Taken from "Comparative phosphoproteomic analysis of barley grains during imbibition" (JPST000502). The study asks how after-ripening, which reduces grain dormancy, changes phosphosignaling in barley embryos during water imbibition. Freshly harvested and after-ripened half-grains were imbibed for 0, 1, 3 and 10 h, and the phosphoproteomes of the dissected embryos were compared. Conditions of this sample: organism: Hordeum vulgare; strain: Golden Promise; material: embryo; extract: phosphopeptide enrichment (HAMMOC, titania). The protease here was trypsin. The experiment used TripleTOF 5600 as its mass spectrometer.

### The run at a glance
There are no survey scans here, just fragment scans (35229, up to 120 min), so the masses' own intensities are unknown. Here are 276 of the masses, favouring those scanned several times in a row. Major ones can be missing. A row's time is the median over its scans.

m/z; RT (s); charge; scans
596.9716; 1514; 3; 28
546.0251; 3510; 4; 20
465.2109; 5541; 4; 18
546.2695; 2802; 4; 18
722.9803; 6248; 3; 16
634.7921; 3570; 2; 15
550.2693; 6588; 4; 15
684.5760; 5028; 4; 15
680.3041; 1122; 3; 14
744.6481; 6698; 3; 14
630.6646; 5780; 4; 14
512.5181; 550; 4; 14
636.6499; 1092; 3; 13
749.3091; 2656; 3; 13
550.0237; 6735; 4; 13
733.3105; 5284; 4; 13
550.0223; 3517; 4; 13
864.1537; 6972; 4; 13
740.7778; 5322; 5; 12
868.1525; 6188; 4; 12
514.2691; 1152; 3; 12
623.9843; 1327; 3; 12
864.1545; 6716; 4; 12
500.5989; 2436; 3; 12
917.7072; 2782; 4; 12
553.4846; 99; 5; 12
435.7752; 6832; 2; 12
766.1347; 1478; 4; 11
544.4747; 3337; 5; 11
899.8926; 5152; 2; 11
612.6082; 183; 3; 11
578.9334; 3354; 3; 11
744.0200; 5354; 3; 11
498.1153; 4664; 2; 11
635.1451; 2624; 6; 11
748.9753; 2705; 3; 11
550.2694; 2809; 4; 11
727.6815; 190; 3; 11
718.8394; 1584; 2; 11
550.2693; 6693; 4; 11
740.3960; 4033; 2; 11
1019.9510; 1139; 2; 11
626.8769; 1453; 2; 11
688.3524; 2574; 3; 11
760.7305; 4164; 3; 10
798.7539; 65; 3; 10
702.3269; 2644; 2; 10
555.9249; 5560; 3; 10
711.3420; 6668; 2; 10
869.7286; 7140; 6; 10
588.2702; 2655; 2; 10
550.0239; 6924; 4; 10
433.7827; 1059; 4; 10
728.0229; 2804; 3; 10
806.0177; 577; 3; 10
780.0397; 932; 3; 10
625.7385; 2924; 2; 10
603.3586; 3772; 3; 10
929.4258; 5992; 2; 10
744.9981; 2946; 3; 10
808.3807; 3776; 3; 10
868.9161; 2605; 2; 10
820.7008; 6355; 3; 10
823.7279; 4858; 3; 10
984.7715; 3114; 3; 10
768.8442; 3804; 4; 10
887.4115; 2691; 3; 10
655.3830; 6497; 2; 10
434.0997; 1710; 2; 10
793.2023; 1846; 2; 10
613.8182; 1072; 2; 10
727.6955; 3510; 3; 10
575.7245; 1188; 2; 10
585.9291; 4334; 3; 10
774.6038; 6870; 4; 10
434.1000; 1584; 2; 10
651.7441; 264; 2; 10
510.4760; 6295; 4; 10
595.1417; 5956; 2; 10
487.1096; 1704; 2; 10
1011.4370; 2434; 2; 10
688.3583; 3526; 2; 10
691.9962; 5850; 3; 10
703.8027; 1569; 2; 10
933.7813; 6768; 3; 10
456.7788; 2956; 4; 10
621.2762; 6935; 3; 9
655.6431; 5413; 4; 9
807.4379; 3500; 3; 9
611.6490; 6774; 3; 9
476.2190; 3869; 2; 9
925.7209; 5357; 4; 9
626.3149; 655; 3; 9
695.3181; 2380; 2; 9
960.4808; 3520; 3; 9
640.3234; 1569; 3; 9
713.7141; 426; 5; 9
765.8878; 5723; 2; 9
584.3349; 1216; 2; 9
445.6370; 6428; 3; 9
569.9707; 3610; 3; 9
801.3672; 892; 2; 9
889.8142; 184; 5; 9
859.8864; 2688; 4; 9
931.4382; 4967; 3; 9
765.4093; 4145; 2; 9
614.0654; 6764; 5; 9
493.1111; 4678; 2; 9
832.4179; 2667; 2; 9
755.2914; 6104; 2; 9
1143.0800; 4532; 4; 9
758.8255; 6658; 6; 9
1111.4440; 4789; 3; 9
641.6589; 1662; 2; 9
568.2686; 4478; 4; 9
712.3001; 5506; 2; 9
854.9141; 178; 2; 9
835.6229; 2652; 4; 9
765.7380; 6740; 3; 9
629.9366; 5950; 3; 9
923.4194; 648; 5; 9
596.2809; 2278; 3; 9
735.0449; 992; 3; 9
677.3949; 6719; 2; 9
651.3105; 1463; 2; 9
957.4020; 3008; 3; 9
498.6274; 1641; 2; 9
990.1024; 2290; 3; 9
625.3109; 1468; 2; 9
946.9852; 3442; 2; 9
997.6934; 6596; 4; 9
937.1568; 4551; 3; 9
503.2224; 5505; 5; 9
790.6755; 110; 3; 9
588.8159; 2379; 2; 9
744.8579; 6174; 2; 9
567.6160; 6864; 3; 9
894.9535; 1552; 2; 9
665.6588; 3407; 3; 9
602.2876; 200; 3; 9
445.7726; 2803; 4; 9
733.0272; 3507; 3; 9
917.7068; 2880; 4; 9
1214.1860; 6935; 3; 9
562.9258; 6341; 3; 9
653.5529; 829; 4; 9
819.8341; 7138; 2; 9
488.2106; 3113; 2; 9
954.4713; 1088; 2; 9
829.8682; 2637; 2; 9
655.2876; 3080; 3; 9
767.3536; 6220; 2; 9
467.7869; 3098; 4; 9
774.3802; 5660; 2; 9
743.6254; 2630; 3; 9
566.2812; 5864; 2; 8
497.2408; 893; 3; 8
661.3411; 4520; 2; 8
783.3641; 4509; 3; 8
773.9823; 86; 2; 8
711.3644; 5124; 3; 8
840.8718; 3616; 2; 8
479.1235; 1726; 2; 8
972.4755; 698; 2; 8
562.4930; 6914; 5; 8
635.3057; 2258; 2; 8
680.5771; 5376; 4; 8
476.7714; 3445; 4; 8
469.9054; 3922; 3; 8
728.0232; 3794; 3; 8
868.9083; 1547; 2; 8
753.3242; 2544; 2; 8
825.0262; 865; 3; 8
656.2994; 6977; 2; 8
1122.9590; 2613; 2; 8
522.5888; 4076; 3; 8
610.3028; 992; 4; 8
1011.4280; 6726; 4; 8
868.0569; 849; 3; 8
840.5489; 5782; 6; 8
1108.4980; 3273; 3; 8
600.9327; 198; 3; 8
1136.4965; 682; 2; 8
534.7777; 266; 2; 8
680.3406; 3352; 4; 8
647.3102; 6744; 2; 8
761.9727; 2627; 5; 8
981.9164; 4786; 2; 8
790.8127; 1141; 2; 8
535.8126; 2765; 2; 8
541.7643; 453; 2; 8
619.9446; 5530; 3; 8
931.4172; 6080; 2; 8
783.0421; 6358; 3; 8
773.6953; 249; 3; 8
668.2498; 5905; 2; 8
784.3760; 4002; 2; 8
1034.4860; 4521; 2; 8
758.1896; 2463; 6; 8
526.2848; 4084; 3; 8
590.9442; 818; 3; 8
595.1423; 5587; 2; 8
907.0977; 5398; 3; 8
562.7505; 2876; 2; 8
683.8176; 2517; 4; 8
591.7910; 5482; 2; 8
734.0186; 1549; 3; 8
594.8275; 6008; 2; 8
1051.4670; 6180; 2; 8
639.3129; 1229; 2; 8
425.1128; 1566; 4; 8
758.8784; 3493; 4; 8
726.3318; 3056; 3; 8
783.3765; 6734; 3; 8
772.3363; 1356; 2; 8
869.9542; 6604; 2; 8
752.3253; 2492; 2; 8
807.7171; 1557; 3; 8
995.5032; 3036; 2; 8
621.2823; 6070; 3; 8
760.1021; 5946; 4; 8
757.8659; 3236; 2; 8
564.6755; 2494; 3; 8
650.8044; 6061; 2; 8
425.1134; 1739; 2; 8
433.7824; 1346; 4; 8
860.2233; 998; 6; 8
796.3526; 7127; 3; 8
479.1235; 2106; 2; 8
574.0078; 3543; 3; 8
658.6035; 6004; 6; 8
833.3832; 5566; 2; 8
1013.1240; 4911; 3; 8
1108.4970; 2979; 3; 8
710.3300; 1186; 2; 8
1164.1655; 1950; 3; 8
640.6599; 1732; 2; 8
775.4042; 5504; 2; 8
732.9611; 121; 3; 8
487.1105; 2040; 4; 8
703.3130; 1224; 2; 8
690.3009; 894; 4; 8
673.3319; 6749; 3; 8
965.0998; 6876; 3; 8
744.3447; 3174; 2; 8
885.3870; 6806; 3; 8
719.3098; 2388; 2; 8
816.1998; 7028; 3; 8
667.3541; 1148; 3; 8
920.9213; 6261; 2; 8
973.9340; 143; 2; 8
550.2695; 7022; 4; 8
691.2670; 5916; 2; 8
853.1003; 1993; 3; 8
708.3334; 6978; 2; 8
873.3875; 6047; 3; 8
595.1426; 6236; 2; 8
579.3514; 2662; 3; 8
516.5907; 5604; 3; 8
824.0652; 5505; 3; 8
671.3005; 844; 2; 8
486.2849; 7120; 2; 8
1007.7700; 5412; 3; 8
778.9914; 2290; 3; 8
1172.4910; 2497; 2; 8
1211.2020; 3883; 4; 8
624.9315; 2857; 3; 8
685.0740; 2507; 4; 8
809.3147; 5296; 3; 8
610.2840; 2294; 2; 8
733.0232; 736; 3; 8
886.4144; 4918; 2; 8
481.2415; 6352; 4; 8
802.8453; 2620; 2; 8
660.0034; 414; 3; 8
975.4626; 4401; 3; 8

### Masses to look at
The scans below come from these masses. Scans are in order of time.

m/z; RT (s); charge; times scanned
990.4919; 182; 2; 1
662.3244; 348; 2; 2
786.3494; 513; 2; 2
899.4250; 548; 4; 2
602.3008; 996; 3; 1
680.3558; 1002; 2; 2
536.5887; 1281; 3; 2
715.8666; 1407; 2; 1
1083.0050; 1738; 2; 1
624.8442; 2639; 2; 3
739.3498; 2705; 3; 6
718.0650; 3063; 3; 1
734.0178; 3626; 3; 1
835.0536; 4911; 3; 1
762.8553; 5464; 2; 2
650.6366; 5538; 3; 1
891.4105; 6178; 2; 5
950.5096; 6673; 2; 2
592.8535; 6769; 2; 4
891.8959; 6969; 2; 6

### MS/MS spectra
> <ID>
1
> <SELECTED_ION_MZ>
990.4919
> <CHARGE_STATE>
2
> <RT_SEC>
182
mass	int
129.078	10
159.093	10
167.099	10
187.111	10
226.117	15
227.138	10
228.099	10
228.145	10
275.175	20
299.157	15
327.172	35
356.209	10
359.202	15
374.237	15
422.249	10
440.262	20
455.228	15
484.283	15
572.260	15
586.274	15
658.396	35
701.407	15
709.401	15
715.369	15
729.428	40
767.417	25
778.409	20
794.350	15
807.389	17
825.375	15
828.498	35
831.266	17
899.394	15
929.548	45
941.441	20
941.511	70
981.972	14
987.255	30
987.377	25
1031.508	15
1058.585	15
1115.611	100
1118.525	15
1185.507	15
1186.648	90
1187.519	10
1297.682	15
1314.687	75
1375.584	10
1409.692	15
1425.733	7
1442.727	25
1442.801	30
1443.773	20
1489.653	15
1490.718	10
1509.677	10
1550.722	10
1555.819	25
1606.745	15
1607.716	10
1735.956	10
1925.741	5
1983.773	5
Peptide: TGS(+79.97)VLQQAGETVANAVVGAK
Match probability: 0.75
Other candidates: T(+79.97)GSVLQQAGETVANAVVGAK (confidence 0.25)
The fragments leave the site open.
Explained peaks (top candidate):
| m/z | ion |
|---|---|
| 228.099 | b3-98 |
| 275.175 | y3 |
| 327.172 | b4-98 |
| 374.237 | y4 |
| 658.396 | y7 |
| 729.428 | y8 |
| 767.417 | b8-98 |
| 794.350 | b7 |
| 828.498 | y9 |
| 929.548 | y10 |
| 941.511 | prec-98^2 |
| 981.972 | prec-17^2 |
| 1058.585 | y11 |
| 1115.611 | y12 |
| 1186.648 | y13 |
| 1297.682 | y14-17 |
| 1314.687 | y14 |
| 1409.692 | b15-98 |
| 1425.733 | y15-17 |
| 1489.653 | b15-18 |
| 1555.819 | y16 |
| 1606.745 | b16 |

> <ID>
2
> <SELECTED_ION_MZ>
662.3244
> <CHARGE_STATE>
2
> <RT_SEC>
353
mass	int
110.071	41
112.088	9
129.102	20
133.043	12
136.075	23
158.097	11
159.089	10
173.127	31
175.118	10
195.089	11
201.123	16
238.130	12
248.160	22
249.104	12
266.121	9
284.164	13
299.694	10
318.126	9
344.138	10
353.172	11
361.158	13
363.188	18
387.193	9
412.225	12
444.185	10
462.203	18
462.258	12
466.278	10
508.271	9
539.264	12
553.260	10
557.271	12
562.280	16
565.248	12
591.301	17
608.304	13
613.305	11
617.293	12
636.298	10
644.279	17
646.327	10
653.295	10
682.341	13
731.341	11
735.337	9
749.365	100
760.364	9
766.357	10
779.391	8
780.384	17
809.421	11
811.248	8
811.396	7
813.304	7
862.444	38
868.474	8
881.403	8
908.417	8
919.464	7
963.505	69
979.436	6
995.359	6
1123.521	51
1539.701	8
Peptide: SLC(+57.02)TISAEVDTK
Match probability: 0.99
Explained peaks:
| m/z | ion |
|---|---|
| 129.102 | y1-18 |
| 133.043 | Imm-C(cam) |
| 173.127 | a2 |
| 201.123 | b2 |
| 248.160 | y2 |
| 361.158 | b3 |
| 363.188 | y3 |
| 444.185 | b4-18 |
| 462.203 | b4 |
| 462.258 | y4 |
| 553.260 | y10-18^2 |
| 557.271 | b5-18 |
| 562.280 | y10^2 |
| 591.301 | y5 |
| 749.365 | y7 |
| 862.444 | y8 |
| 963.505 | y9 |
| 1123.521 | y10 |

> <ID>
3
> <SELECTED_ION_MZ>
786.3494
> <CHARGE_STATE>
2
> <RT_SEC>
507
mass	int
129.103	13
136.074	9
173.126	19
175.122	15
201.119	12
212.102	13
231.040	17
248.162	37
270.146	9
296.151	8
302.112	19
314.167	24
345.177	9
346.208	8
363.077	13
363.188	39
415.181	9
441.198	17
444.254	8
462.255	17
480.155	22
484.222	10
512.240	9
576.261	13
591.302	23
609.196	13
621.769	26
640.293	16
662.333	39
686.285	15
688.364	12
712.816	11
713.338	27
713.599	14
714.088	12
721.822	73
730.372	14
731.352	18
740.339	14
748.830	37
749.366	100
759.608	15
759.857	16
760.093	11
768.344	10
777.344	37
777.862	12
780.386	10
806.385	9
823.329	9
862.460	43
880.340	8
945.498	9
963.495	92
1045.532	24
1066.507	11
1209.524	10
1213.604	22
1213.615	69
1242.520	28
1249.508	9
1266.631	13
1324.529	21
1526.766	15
Compared with scan 2, the neutral mass is about 248.05 Da heavier. Recurring here: that scan's y2, y3, y4, y5, y7, y8 and y9. Shifted by that mass: scan 2's b3 to 609.196.
Peptide: SLC(+305.07)TISAEVDTK
Match probability: 0.90
Explained peaks:
| m/z | ion |
|---|---|
| 129.103 | y1-18 |
| 173.126 | a2 |
| 248.162 | y2 |
| 345.177 | y3-18 |
| 363.188 | y3 |
| 415.181 | int(AEVD) |
| 444.254 | y4-18 |
| 462.255 | y4 |
| 591.302 | y5 |
| 609.196 | b3 |
| 662.333 | y6 |
| 686.285 | y10^2 |
| 731.352 | y7-18 |
| 749.366 | y7 |
| 777.344 | prec-18^2 |
| 823.329 | b5 |
| 862.460 | y8 |
| 945.498 | y9-18 |
| 963.495 | y9 |
| 1209.524 | b9 |
| 1324.529 | b10 |

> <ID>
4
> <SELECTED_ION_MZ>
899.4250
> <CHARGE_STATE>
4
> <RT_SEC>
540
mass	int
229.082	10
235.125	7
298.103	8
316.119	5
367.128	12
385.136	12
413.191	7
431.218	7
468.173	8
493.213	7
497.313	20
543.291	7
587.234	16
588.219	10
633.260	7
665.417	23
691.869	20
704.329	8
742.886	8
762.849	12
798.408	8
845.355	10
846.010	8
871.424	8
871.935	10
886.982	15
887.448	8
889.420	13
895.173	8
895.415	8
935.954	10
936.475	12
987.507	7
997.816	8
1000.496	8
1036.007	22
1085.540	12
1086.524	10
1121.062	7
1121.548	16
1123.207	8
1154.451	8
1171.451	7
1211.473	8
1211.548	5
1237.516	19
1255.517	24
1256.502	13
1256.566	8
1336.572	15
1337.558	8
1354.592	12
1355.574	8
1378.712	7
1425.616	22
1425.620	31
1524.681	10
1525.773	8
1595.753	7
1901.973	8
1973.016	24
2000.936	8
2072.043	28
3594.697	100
Peptide: (+42.01)-ADSSTTPHSNGGTVAVAEEEETPTVPRS(+79.97)PAPPRK
Match probability: 0.85
Explained peaks:
| m/z | ion |
|---|---|
| 229.082 | b2 |
| 298.103 | b3-18 |
| 316.119 | b3 |
| 385.136 | b4-18 |
| 493.213 | int(PHSNG) |
| 497.313 | y4 |
| 543.291 | y9^2 |
| 587.234 | b6-18 |
| 665.417 | y6 |
| 691.869 | y12^2 |
| 762.849 | b16^2 |
| 798.408 | y14-17^2 |
| 871.424 | y15^2 |
| 886.982 | y16-98^2 |
| 895.173 | prec-17^4 |
| 935.954 | y16^2 |
| 1000.496 | y17^2 |
| 1036.007 | y18^2 |
| 1085.540 | y19^2 |
| 1121.062 | y20^2 |
| 1154.451 | b12 |
| 1237.516 | b13-18 |
| 1255.517 | b13 |
| 1336.572 | b14-18 |
| 1337.558 | b14-17 |
| 1354.592 | b14 |
| 1425.620 | b15 |
| 1524.681 | b16 |
| 1595.753 | b17 |
| 1901.973 | y17-98 |
| 1973.016 | y18-98 |
| 2072.043 | y19-98 |
| 3594.697 | prec |

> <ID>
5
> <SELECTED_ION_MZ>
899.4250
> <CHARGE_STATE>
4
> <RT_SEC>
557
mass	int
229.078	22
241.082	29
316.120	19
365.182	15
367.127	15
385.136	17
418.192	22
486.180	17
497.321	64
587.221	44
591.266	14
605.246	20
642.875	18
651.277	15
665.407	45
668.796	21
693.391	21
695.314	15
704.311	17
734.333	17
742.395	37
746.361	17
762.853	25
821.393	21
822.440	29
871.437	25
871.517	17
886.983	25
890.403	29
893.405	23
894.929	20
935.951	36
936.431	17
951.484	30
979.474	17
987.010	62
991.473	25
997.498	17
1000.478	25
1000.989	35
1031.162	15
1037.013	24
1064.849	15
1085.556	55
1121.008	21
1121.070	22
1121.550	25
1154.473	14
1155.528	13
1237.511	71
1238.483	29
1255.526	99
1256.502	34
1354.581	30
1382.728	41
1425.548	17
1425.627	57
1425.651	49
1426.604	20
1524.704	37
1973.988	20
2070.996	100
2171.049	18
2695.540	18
Same precursor as scan 4 and at about the same time. Recurring here: scan 4's b16, b16^2, y4, y6, y15^2, y16^2, y17^2 and y20^2.
Peptide: (+42.01)-ADSSTTPHSNGGTVAVAEEEETPTVPRS(+79.97)PAPPRK
Match probability: 0.90
Other candidates: (+42.01)-ADSSTTPHSNGGTVAVAEEEETPT(+79.97)VPRSPAPPRK (confidence 0.05)
The fragments leave the site open.
Explained peaks (top candidate):
| m/z | ion |
|---|---|
| 229.078 | b2 |
| 316.120 | b3 |
| 385.136 | b4-18 |
| 486.180 | b5-18 |
| 497.321 | y4 |
| 587.221 | b6-18 |
| 605.246 | b6 |
| 642.875 | y12-98^2 |
| 665.407 | y6 |
| 668.796 | b14-18^2 |
| 693.391 | y13-98^2 |
| 704.311 | b15-18^2 |
| 742.395 | y13^2 |
| 762.853 | b16^2 |
| 822.440 | y15-98^2 |
| 871.437 | y15^2 |
| 886.983 | y16-98^2 |
| 894.929 | prec-18^4 |
| 935.951 | y16^2 |
| 951.484 | y17-98^2 |
| 987.010 | y18-98^2 |
| 991.473 | y17-18^2 |
| 997.498 | y28^3 |
| 1000.478 | y17^2 |
| 1031.162 | y29^3 |
| 1064.849 | y30^3 |
| 1085.556 | y9 |
| 1121.070 | y20^2 |
| 1154.473 | b12 |
| 1237.511 | b13-18 |
| 1238.483 | b13-17 |
| 1255.526 | b13 |
| 1354.581 | b14 |
| 1382.728 | y12 |
| 1425.627 | b15 |
| 1524.704 | b16 |
| 2070.996 | y18 |

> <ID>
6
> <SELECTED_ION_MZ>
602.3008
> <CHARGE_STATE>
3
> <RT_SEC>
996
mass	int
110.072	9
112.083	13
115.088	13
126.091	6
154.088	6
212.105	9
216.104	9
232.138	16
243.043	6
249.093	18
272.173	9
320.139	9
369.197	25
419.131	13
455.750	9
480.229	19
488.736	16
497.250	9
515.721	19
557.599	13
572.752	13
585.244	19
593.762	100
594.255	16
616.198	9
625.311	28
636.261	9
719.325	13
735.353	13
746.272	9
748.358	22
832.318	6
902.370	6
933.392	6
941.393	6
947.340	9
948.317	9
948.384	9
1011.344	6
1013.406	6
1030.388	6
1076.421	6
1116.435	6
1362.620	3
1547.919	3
Peptide: not identified

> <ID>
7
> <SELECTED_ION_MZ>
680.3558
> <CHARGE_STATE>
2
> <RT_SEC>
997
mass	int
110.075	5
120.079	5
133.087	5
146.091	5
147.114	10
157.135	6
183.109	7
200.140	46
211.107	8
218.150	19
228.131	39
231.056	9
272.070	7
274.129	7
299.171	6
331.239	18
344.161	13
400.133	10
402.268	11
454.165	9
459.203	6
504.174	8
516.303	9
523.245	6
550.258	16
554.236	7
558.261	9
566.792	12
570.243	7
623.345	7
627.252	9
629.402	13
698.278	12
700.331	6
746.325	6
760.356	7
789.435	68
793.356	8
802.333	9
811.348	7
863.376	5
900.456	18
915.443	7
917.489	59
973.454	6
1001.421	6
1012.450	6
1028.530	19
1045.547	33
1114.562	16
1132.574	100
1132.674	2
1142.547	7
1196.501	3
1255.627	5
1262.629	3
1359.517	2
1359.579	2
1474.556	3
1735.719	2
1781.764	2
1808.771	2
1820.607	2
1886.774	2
Peptide: NLSQQC(+57.02)LNALAK
Match probability: 0.99
Explained peaks:
| m/z | ion |
|---|---|
| 147.114 | y1 |
| 200.140 | a2 |
| 211.107 | b2-17 |
| 218.150 | y2 |
| 228.131 | b2 |
| 299.171 | int(LNA) |
| 331.239 | y3 |
| 402.268 | y4 |
| 459.203 | int(C(+57.02)LNA) |
| 566.792 | y10^2 |
| 623.345 | y11^2 |
| 629.402 | y6 |
| 789.435 | y7 |
| 900.456 | y8-17 |
| 917.489 | y8 |
| 1012.450 | b9-17 |
| 1028.530 | y9-17 |
| 1045.547 | y9 |
| 1114.562 | y10-18 |
| 1132.574 | y10 |
| 1142.547 | b10 |

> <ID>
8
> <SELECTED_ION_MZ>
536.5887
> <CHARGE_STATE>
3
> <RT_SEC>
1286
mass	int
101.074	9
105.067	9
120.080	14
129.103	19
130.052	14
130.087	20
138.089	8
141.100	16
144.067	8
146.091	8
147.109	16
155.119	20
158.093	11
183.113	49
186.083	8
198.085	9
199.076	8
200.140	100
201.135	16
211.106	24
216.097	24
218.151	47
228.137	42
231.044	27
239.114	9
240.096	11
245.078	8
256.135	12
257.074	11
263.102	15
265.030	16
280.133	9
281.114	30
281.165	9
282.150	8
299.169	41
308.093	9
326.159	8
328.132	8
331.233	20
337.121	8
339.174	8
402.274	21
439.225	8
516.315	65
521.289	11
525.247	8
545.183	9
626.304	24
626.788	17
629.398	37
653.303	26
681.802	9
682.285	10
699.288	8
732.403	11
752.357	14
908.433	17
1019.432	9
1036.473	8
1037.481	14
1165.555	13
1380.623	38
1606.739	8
Compared with scan 7, the neutral mass is about 248.05 Da heavier. Shared peaks include that scan's b2, y2, y3, y4 and y6. Moved by the same mass: scan 7's y7 to 1037.481, y8 to 1165.555, y10 to 1380.623.
Peptide: NLSQQC(+305.07)LNALAK
Match probability: 0.90
Explained peaks:
| m/z | ion |
|---|---|
| 129.103 | y1-18 |
| 130.087 | y1-17 |
| 200.140 | a2 |
| 211.106 | b2-17 |
| 218.151 | y2 |
| 228.137 | b2 |
| 331.233 | y3 |
| 402.274 | y4 |
| 516.315 | y5 |
| 629.398 | y6 |
| 681.802 | y10-18^2 |
| 1037.481 | y7 |
| 1165.555 | y8 |
| 1380.623 | y10 |

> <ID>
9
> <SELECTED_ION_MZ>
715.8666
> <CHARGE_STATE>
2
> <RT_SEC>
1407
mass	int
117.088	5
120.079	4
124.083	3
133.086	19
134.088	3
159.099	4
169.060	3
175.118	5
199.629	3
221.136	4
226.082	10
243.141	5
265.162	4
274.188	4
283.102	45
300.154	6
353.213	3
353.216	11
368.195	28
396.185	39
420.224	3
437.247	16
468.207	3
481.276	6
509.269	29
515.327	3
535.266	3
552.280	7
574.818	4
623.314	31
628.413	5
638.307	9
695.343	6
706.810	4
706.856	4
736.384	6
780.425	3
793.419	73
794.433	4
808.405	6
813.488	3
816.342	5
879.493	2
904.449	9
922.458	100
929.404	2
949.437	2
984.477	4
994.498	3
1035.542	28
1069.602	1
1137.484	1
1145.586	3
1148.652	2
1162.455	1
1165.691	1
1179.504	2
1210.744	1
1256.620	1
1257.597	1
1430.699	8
Peptide: AN(-17.03)GGLIEGIADYVR
Match probability: 0.70
Explained peaks:
| m/z | ion |
|---|---|
| 169.060 | b2 |
| 175.118 | y1 |
| 226.082 | b3 |
| 274.188 | y2 |
| 283.102 | b4 |
| 300.154 | int(IEG) |
| 368.195 | a5 |
| 396.185 | b5 |
| 420.224 | y3-17 |
| 437.247 | y3 |
| 481.276 | a6 |
| 509.269 | b6 |
| 552.280 | y4 |
| 574.818 | y10^2 |
| 623.314 | y5 |
| 638.307 | b7 |
| 695.343 | b8 |
| 706.856 | prec-18^2 |
| 780.425 | a9 |
| 793.419 | y7 |
| 808.405 | b9 |
| 904.449 | y8-18 |
| 922.458 | y8 |
| 994.498 | b11 |
| 1035.542 | y9 |
| 1256.620 | b13 |

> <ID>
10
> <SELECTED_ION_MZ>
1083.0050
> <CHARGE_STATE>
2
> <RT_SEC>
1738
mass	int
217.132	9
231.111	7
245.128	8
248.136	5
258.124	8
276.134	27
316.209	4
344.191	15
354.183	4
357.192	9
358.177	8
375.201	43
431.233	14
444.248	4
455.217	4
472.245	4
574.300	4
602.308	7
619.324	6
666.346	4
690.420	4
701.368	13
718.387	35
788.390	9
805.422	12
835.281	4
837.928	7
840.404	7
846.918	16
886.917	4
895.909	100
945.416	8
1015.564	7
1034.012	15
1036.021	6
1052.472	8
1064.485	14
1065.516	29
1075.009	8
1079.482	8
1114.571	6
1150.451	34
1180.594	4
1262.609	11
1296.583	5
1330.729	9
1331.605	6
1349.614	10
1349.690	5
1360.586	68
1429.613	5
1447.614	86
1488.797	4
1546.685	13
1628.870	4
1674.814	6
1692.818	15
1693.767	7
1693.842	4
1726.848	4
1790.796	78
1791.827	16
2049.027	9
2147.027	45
Peptide: QFVPFVSPLPFASASS(+79.97)M(+15.99)EK
Match probability: 0.65
Other candidates: QFVPFVSPLPFASAS(+79.97)SM(+15.99)EK (confidence 0.30); QFVPFVSPLPFAS(+79.97)ASSM(+15.99)EK (confidence 0.05)
The fragments leave the site open.
Explained peaks (top candidate):
| m/z | ion |
|---|---|
| 217.132 | int(PF-28) |
| 245.128 | int(PF) |
| 248.136 | a2 |
| 258.124 | b2-18 |
| 276.134 | b2 |
| 357.192 | b3-18 |
| 358.177 | b3-17 |
| 375.201 | b3 |
| 602.308 | b5-17 |
| 619.324 | b5 |
| 701.368 | b6-17 |
| 718.387 | b6 |
| 788.390 | b7-17 |
| 805.422 | b7 |
| 835.281 | y7 |
| 846.918 | y16-98^2 |
| 886.917 | y16-18^2 |
| 895.909 | y16^2 |
| 1015.564 | b9 |
| 1034.012 | prec-98^2 |
| 1052.472 | y10-98 |
| 1150.451 | y10 |
| 1262.609 | y12-98 |
| 1296.583 | y12-64 |
| 1330.729 | b12 |
| 1349.614 | y13-98 |
| 1360.586 | y12 |
| 1429.613 | y13-18 |
| 1447.614 | y13 |
| 1488.797 | b14 |
| 1546.685 | y14 |
| 1692.818 | y16-98 |
| 1693.767 | y15 |
| 1790.796 | y16 |

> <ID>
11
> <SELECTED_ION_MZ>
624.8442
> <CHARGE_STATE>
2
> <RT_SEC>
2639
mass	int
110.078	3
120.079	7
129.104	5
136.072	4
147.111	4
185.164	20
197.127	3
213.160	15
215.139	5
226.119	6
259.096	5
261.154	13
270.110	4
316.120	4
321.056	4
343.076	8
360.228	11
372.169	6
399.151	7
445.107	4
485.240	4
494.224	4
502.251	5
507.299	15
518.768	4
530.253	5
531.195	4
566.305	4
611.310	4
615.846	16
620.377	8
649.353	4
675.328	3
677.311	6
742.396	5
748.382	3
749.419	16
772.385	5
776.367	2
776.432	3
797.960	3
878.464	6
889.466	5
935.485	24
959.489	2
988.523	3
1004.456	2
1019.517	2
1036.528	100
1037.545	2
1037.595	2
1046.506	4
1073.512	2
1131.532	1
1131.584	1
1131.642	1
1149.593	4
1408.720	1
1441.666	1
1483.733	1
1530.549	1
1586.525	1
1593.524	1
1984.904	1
Peptide: VLTGEELFVNK
Match probability: 0.99
Explained peaks:
| m/z | ion |
|---|---|
| 120.079 | Imm-F |
| 129.104 | y1-18 |
| 147.111 | y1 |
| 185.164 | a2 |
| 197.127 | int(LT-18) |
| 213.160 | b2 |
| 215.139 | int(LT) |
| 261.154 | y2 |
| 360.228 | y3 |
| 507.299 | y4 |
| 518.768 | y9^2 |
| 566.305 | y10-18^2 |
| 611.310 | b6-18 |
| 615.846 | prec-18^2 |
| 620.377 | y5 |
| 742.396 | b7 |
| 749.419 | y6 |
| 878.464 | y7 |
| 889.466 | b8 |
| 935.485 | y8 |
| 988.523 | b9 |
| 1019.517 | y9-17 |
| 1036.528 | y9 |
| 1131.584 | y10-18 |
| 1149.593 | y10 |

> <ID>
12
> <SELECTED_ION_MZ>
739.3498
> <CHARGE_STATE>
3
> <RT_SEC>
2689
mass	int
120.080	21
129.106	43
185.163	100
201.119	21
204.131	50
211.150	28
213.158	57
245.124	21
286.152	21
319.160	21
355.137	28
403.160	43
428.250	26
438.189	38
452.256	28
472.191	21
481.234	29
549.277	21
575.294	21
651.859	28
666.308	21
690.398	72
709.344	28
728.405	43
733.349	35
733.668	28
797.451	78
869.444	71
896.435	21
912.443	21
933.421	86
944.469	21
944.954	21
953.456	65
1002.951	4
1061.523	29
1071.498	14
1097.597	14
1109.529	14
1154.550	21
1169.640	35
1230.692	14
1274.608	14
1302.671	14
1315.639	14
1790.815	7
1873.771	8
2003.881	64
Peptide: LVNSS(+79.97)FADLQKPQM(+15.99)ELDGK
Match probability: 0.55
Other candidates: LVNS(+79.97)SFADLQKPQM(+15.99)ELDGK (confidence 0.35)
The fragments leave the site open.
Explained peaks (top candidate):
| m/z | ion |
|---|---|
| 120.080 | Imm-F |
| 185.163 | a2 |
| 204.131 | y2 |
| 213.158 | b2 |
| 319.160 | y3 |
| 709.344 | y12^2 |
| 733.349 | prec-18^3 |
| 733.668 | prec-17^3 |
| 896.435 | y16-98^2 |
| 933.421 | y8 |
| 953.456 | y17-98^2 |
| 1061.523 | y9 |
| 1302.671 | y11 |
| 2003.881 | y17 |

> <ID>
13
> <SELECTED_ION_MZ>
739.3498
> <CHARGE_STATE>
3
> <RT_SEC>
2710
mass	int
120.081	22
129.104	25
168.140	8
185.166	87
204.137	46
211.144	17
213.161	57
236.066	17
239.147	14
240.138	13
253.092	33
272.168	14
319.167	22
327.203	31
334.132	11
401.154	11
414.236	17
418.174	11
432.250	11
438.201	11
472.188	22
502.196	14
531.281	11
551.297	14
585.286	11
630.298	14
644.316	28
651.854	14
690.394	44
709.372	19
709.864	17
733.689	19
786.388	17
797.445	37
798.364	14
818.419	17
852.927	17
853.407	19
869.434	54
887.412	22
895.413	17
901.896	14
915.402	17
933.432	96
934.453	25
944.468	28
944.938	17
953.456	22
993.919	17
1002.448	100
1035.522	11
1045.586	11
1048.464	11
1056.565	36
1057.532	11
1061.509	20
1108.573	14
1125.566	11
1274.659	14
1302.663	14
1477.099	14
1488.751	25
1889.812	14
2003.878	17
Peptide: LVNSS(+79.97)FADLQKPQM(+15.99)ELDGK
Match probability: 0.95
Explained peaks:
| m/z | ion |
|---|---|
| 120.081 | Imm-F |
| 129.104 | y1-18 |
| 185.166 | a2 |
| 204.137 | y2 |
| 213.161 | b2 |
| 319.167 | y3 |
| 327.203 | b3 |
| 414.236 | b4 |
| 432.250 | y4 |
| 502.196 | int(PQM(+15.99)E) |
| 818.419 | y14^2 |
| 852.927 | y15-98^2 |
| 869.434 | y8-64 |
| 901.896 | y15^2 |
| 933.432 | y8 |
| 953.456 | y17-98^2 |
| 993.919 | y17-17^2 |
| 1002.448 | y17^2 |
| 1057.532 | b10-98 |
| 1061.509 | y9 |
| 1302.663 | y11 |
| 1488.751 | y13 |
| 1889.812 | y16 |
| 2003.878 | y17 |

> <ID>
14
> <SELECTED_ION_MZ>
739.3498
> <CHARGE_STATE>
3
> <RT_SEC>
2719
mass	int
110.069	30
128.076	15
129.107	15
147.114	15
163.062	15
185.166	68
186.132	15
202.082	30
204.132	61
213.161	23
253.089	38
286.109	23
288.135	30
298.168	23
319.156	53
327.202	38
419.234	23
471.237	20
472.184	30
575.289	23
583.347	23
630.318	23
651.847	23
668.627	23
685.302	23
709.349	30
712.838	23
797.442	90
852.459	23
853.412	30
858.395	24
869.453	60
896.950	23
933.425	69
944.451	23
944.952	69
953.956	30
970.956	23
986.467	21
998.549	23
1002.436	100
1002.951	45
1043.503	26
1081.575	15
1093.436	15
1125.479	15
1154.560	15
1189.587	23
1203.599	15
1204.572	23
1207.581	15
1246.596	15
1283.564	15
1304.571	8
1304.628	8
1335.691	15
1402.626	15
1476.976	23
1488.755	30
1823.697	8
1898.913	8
Same precursor as scan 13 and at about the same time. Shared peaks include scan 13's b2, b3, y2, y8, y13 and y17^2.
Peptide: LVNSS(+79.97)FADLQKPQM(+15.99)ELDGK
Match probability: 0.70
Other candidates: LVNS(+79.97)SFADLQKPQM(+15.99)ELDGK (confidence 0.25)
The fragments leave the site open.
Explained peaks (top candidate):
| m/z | ion |
|---|---|
| 147.114 | y1 |
| 185.166 | a2 |
| 204.132 | y2 |
| 213.161 | b2 |
| 319.156 | y3 |
| 327.202 | b3 |
| 630.318 | b6-98 |
| 651.847 | y11^2 |
| 668.627 | y17^3 |
| 709.349 | y12^2 |
| 933.425 | y8 |
| 986.467 | b18-98^2 |
| 1002.436 | y17^2 |
| 1043.503 | y9-18 |
| 1189.587 | y10 |
| 1488.755 | y13 |

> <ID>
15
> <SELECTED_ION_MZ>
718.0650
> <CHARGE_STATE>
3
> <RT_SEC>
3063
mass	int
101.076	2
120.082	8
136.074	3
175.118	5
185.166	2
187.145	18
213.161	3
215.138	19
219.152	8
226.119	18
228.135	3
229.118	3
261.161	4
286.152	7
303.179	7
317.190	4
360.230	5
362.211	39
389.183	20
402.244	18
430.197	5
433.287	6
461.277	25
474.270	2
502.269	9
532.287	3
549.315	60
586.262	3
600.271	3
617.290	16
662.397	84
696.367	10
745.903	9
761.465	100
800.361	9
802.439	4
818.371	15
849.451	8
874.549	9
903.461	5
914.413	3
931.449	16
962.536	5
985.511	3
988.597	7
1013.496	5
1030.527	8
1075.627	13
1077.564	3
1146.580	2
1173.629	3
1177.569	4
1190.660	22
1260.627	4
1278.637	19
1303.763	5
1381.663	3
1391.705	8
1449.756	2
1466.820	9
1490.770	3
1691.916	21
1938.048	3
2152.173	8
Peptide: TLFVPQYIDSNIVLFVQR
Match probability: 0.99
Explained peaks:
| m/z | ion |
|---|---|
| 120.082 | Imm-F |
| 136.074 | Imm-Y |
| 175.118 | y1 |
| 185.166 | int(IV-28) |
| 187.145 | a2 |
| 213.161 | int(IV) |
| 215.138 | b2 |
| 226.119 | int(PQ) |
| 228.135 | int(NI) |
| 229.118 | int(ID) |
| 261.161 | int(LF) |
| 286.152 | y2-17 |
| 303.179 | y2 |
| 360.230 | int(LFV) |
| 362.211 | b3 |
| 389.183 | int(PQY) |
| 402.244 | y3 |
| 430.197 | int(IDSN) |
| 461.277 | b4 |
| 502.269 | int(PQYI) |
| 532.287 | y4-17 |
| 549.315 | y4 |
| 617.290 | int(PQYID) |
| 662.397 | y5 |
| 761.465 | y6 |
| 849.451 | b7 |
| 874.549 | y7 |
| 962.536 | b8 |
| 988.597 | y8 |
| 1075.627 | y9 |
| 1077.564 | b9 |
| 1146.580 | b10-18 |
| 1173.629 | y10-17 |
| 1190.660 | y10 |
| 1260.627 | b11-18 |
| 1278.637 | b11 |
| 1303.763 | y11 |
| 1391.705 | b12 |
| 1449.756 | y12-17 |
| 1466.820 | y12 |
| 1490.770 | b13 |
| 1691.916 | y14 |
| 1938.048 | y16 |
| 2152.173 | prec |

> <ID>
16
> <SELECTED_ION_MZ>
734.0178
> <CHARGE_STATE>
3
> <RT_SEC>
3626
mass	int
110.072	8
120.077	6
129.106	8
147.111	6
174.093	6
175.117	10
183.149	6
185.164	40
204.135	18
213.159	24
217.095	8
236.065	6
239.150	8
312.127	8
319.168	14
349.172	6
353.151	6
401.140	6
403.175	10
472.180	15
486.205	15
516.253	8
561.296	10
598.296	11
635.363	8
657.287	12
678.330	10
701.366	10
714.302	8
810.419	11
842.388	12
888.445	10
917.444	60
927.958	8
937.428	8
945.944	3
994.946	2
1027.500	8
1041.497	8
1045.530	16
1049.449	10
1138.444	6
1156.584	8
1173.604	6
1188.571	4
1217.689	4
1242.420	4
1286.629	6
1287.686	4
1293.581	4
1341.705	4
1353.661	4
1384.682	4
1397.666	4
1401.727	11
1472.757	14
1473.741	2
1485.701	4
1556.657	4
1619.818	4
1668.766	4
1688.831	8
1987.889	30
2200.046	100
Compared with scan 13, this peptide measures about 16.00 Da lighter. The peaks in common include that scan's b2 and y2. Moved by the same mass, divided by the ion's charge: that scan's y8 to 917.444, y9 to 1045.530, y13 to 1472.757, y14^2 to 810.419, y17 to 1987.889.
Peptide: LVNS(+79.97)SFADLQKPQMELDGK
Match probability: 0.65
Other candidates: LVNSS(+79.97)FADLQKPQMELDGK (confidence 0.30)
The fragments leave the site open.
Explained peaks (top candidate):
| m/z | ion |
|---|---|
| 147.111 | y1 |
| 185.164 | a2 |
| 204.135 | y2 |
| 213.159 | b2 |
| 486.205 | int(PQME) |
| 561.296 | y5 |
| 701.366 | y12^2 |
| 810.419 | y14^2 |
| 888.445 | y16-98^2 |
| 917.444 | y8 |
| 937.428 | y16^2 |
| 1045.530 | y9 |
| 1156.584 | y10-17 |
| 1173.604 | y10 |
| 1384.682 | y12-17 |
| 1401.727 | y12 |
| 1472.757 | y13 |
| 1619.818 | y14 |
| 1688.831 | y15-18 |
| 1987.889 | y17 |
| 2200.046 | prec |

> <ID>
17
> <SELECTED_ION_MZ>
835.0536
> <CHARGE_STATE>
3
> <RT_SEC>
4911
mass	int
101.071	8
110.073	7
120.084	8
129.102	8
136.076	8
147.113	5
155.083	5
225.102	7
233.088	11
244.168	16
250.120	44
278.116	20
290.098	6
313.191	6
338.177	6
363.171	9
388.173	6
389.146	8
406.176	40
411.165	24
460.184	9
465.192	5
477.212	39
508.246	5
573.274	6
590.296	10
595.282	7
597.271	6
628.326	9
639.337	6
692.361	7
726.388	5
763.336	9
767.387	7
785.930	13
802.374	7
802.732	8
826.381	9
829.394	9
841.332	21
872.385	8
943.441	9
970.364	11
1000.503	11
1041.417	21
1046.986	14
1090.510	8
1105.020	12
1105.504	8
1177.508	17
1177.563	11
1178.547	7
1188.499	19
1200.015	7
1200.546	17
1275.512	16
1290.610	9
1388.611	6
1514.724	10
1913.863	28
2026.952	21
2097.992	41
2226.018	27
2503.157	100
Peptide: NYQAISTISHISFAEDESVS(+79.97)PK
Match probability: 0.99
Explained peaks:
| m/z | ion |
|---|---|
| 101.071 | Imm-Q |
| 110.073 | Imm-H |
| 120.084 | Imm-F |
| 129.102 | y1-18 |
| 136.076 | Imm-Y |
| 147.113 | y1 |
| 244.168 | y2 |
| 250.120 | a2 |
| 278.116 | b2 |
| 313.191 | y3-98 |
| 363.171 | int(YQA) |
| 389.146 | b3-17 |
| 406.176 | b3 |
| 411.165 | y3 |
| 460.184 | b4-17 |
| 477.212 | b4 |
| 573.274 | b5-17 |
| 590.296 | b5 |
| 597.271 | y5 |
| 628.326 | y6-98 |
| 763.336 | y13^2 |
| 767.387 | b14^2 |
| 829.394 | prec-17^3 |
| 841.332 | y7 |
| 872.385 | y8-98 |
| 943.441 | y9-98 |
| 970.364 | y8 |
| 1000.503 | y19-98^2 |
| 1041.417 | y9 |
| 1046.986 | b19^2 |
| 1090.510 | y10-98 |
| 1105.020 | y20-17^2 |
| 1177.563 | y11-98 |
| 1188.499 | y10 |
| 1275.512 | y11 |
| 1290.610 | y12-98 |
| 1388.611 | y12 |
| 1514.724 | y14-98 |
| 1913.863 | y17 |
| 2026.952 | y18 |
| 2097.992 | y19 |
| 2226.018 | y20 |
| 2503.157 | prec |

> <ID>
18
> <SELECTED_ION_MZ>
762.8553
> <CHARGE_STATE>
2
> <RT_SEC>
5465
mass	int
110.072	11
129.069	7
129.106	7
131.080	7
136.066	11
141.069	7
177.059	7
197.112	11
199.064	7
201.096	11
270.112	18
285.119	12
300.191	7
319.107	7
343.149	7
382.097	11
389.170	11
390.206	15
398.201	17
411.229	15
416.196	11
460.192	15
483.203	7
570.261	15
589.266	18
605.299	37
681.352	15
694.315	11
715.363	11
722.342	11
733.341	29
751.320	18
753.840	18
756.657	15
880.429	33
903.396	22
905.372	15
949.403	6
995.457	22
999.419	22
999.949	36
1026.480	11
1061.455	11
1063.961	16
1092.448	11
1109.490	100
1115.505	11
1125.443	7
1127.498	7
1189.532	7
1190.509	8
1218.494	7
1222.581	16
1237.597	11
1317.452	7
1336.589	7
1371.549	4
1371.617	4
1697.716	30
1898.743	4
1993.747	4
Peptide: GGSTINDFQSQSGAR
Match probability: 0.90
Explained peaks:
| m/z | ion |
|---|---|
| 285.119 | b4-18 |
| 390.206 | y4 |
| 398.201 | b5-18 |
| 605.299 | y6 |
| 753.840 | prec-18^2 |
| 880.429 | y8 |
| 903.396 | b9-17 |
| 995.457 | y9 |
| 1109.490 | y10 |
| 1222.581 | y11 |

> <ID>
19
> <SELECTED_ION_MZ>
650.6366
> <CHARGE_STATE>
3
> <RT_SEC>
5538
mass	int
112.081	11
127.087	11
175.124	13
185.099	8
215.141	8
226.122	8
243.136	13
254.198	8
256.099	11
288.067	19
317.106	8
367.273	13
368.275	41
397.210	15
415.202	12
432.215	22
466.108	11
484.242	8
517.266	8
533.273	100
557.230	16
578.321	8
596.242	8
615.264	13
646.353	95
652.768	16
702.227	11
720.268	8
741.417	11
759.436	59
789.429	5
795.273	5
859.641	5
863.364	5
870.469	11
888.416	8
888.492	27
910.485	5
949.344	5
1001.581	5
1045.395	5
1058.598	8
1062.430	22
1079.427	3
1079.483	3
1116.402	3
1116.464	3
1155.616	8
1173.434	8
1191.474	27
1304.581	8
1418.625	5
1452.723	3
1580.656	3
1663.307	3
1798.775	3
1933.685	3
Peptide: DAC(+305.07)LSPGLELLTQER
Match probability: 0.85
Explained peaks:
| m/z | ion |
|---|---|
| 215.141 | int(LT) |
| 243.136 | int(LE) |
| 397.210 | int(PGLE) |
| 415.202 | y3-17 |
| 432.215 | y3 |
| 533.273 | y4 |
| 578.321 | y10^2 |
| 646.353 | y5 |
| 741.417 | y6-18 |
| 759.436 | y6 |
| 795.273 | b5 |
| 870.469 | y7-18 |
| 888.492 | y7 |
| 949.344 | b7 |
| 1001.581 | y8 |
| 1058.598 | y9 |
| 1062.430 | b8 |
| 1155.616 | y10 |
| 1173.434 | b9-18 |
| 1191.474 | b9 |
| 1304.581 | b10 |

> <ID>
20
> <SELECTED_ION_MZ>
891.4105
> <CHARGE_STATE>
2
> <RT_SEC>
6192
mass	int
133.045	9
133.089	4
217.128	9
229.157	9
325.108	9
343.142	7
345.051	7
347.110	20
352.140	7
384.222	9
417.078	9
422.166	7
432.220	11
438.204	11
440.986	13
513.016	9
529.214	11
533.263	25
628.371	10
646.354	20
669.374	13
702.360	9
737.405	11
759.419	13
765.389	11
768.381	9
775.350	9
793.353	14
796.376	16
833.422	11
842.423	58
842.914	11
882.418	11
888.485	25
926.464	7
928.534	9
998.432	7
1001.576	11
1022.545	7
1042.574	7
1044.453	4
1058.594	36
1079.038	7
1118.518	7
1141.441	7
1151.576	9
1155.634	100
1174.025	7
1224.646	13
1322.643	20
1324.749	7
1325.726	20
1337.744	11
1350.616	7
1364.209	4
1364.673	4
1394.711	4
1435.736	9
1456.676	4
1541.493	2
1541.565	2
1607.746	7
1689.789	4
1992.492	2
Against scan 19, the neutral mass is about 168.08 Da lighter. Shared peaks include scan 19's y3, y4, y5, y7, y8, y9 and y10.
Peptide: DAC(+57.02)LS(+79.97)PGLELLTQER
Match probability: 0.99
Explained peaks:
| m/z | ion |
|---|---|
| 133.045 | Imm-C(cam) |
| 347.110 | b3 |
| 432.220 | y3 |
| 529.214 | b5-98 |
| 533.263 | y4 |
| 646.354 | y5 |
| 669.374 | y12-98^2 |
| 796.376 | b8-98 |
| 842.423 | prec-98^2 |
| 882.418 | prec-18^2 |
| 888.485 | y7 |
| 1001.576 | y8 |
| 1058.594 | y9 |
| 1151.576 | b11-98 |
| 1155.634 | y10 |
| 1224.646 | y11-98 |
| 1322.643 | y11 |
| 1337.744 | y12-98 |
| 1350.616 | b12 |
| 1435.736 | y12 |

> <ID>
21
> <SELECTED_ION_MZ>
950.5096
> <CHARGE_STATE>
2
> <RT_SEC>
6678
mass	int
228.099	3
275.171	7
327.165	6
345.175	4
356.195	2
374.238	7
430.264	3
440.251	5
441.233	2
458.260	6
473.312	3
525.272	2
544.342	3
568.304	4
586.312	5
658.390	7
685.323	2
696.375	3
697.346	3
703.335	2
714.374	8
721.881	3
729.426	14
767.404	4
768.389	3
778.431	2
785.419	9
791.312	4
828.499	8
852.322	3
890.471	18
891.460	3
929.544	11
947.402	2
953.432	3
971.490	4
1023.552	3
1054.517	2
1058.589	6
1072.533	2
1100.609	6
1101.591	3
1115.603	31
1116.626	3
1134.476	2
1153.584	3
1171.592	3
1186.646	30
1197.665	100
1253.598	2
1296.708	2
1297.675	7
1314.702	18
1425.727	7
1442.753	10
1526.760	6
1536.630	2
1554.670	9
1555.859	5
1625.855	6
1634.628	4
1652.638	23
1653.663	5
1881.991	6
Peptide: TGSVLQQAGETVANAVVGAK
Match probability: 0.99
Explained peaks:
| m/z | ion |
|---|---|
| 228.099 | b3-18 |
| 275.171 | y3 |
| 327.165 | b4-18 |
| 345.175 | b4 |
| 356.195 | int(VANA) |
| 374.238 | y4 |
| 430.264 | a5 |
| 440.251 | b5-18 |
| 458.260 | b5 |
| 473.312 | y5 |
| 544.342 | y6 |
| 568.304 | b6-18 |
| 586.312 | b6 |
| 658.390 | y7 |
| 696.375 | b7-18 |
| 697.346 | b7-17 |
| 714.374 | b7 |
| 721.881 | y15^2 |
| 729.426 | y8 |
| 767.404 | b8-18 |
| 768.389 | b8-17 |
| 778.431 | y16^2 |
| 785.419 | b8 |
| 828.499 | y9 |
| 891.460 | y19-17^2 |
| 929.544 | y10 |
| 971.490 | b10 |
| 1054.517 | b11-18 |
| 1058.589 | y11 |
| 1072.533 | b11 |
| 1115.603 | y12 |
| 1153.584 | b12-18 |
| 1171.592 | b12 |
| 1186.646 | y13 |
| 1296.708 | y14-18 |
| 1297.675 | y14-17 |
| 1314.702 | y14 |
| 1425.727 | y15-17 |
| 1442.753 | y15 |
| 1526.760 | b16 |
| 1555.859 | y16 |
| 1625.855 | b17 |

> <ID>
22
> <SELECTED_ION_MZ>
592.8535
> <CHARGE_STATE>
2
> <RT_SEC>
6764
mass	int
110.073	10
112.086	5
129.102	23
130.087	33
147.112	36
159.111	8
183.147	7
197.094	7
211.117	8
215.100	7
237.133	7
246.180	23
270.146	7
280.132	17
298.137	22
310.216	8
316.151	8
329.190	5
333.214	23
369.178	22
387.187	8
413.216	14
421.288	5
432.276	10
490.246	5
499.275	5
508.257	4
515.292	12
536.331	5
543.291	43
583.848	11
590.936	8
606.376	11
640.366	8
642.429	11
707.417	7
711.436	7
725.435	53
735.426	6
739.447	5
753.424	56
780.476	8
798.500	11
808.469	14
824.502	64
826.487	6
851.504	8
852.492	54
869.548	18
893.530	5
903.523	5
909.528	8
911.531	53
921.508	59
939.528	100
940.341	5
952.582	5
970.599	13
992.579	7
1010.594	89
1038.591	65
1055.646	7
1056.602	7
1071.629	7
Peptide: (+42.01)-ATTARPLVSVK
Match probability: 0.99
Explained peaks:
| m/z | ion |
|---|---|
| 112.086 | Imm-R-17 |
| 129.102 | y1-18 |
| 130.087 | y1-17 |
| 147.112 | y1 |
| 197.094 | b2-18 |
| 215.100 | b2 |
| 246.180 | y2 |
| 298.137 | b3-18 |
| 316.151 | b3 |
| 329.190 | int(TAR) |
| 333.214 | y3 |
| 369.178 | b4-18 |
| 387.187 | b4 |
| 432.276 | y4 |
| 515.292 | a5 |
| 536.331 | y10^2 |
| 543.291 | b5 |
| 583.848 | prec-18^2 |
| 642.429 | y6 |
| 735.426 | b7-18 |
| 753.424 | b7 |
| 824.502 | a8 |
| 852.492 | b8 |
| 869.548 | y8 |
| 911.531 | a9 |
| 921.508 | b9-18 |
| 939.528 | b9 |
| 952.582 | y9-18 |
| 970.599 | y9 |
| 1010.594 | a10 |
| 1038.591 | b10 |

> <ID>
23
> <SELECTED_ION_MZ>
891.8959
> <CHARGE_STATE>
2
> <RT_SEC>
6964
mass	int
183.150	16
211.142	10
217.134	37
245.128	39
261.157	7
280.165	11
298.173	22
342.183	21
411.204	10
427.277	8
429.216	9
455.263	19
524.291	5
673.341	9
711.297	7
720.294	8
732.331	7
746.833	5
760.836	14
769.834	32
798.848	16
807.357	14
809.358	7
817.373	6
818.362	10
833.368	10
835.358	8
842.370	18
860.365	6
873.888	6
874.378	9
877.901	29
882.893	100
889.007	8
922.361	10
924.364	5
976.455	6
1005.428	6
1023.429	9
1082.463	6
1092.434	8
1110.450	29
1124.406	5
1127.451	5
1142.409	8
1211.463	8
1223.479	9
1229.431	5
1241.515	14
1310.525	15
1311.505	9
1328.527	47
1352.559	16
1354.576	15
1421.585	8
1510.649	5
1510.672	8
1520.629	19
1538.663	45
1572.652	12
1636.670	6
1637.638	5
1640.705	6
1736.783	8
Peptide: unknown

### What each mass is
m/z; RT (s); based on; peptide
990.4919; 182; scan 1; TGS(+79.97)VLQQAGETVANAVVGAK (site uncertain)
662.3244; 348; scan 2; SLC(+57.02)TISAEVDTK
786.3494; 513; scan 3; SLC(+305.07)TISAEVDTK
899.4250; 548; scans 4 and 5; (+42.01)-ADSSTTPHSNGGTVAVAEEEETPTVPRS(+79.97)PAPPRK (site uncertain)
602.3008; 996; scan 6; unassigned
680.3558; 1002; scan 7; NLSQQC(+57.02)LNALAK
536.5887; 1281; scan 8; NLSQQC(+305.07)LNALAK
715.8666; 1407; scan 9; AN(-17.03)GGLIEGIADYVR (uncertain)
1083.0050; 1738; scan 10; QFVPFVSPLPFASASS(+79.97)M(+15.99)EK (site uncertain)
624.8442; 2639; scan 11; VLTGEELFVNK
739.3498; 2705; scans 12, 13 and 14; LVNSS(+79.97)FADLQKPQM(+15.99)ELDGK
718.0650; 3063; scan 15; TLFVPQYIDSNIVLFVQR
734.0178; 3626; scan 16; LVNS(+79.97)SFADLQKPQMELDGK (site uncertain)
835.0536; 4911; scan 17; NYQAISTISHISFAEDESVS(+79.97)PK
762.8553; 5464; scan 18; GGSTINDFQSQSGAR
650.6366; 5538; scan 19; DAC(+305.07)LSPGLELLTQER
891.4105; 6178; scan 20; DAC(+57.02)LS(+79.97)PGLELLTQER
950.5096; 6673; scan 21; TGSVLQQAGETVANAVVGAK
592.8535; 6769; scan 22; (+42.01)-ATTARPLVSVK
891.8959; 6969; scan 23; unassigned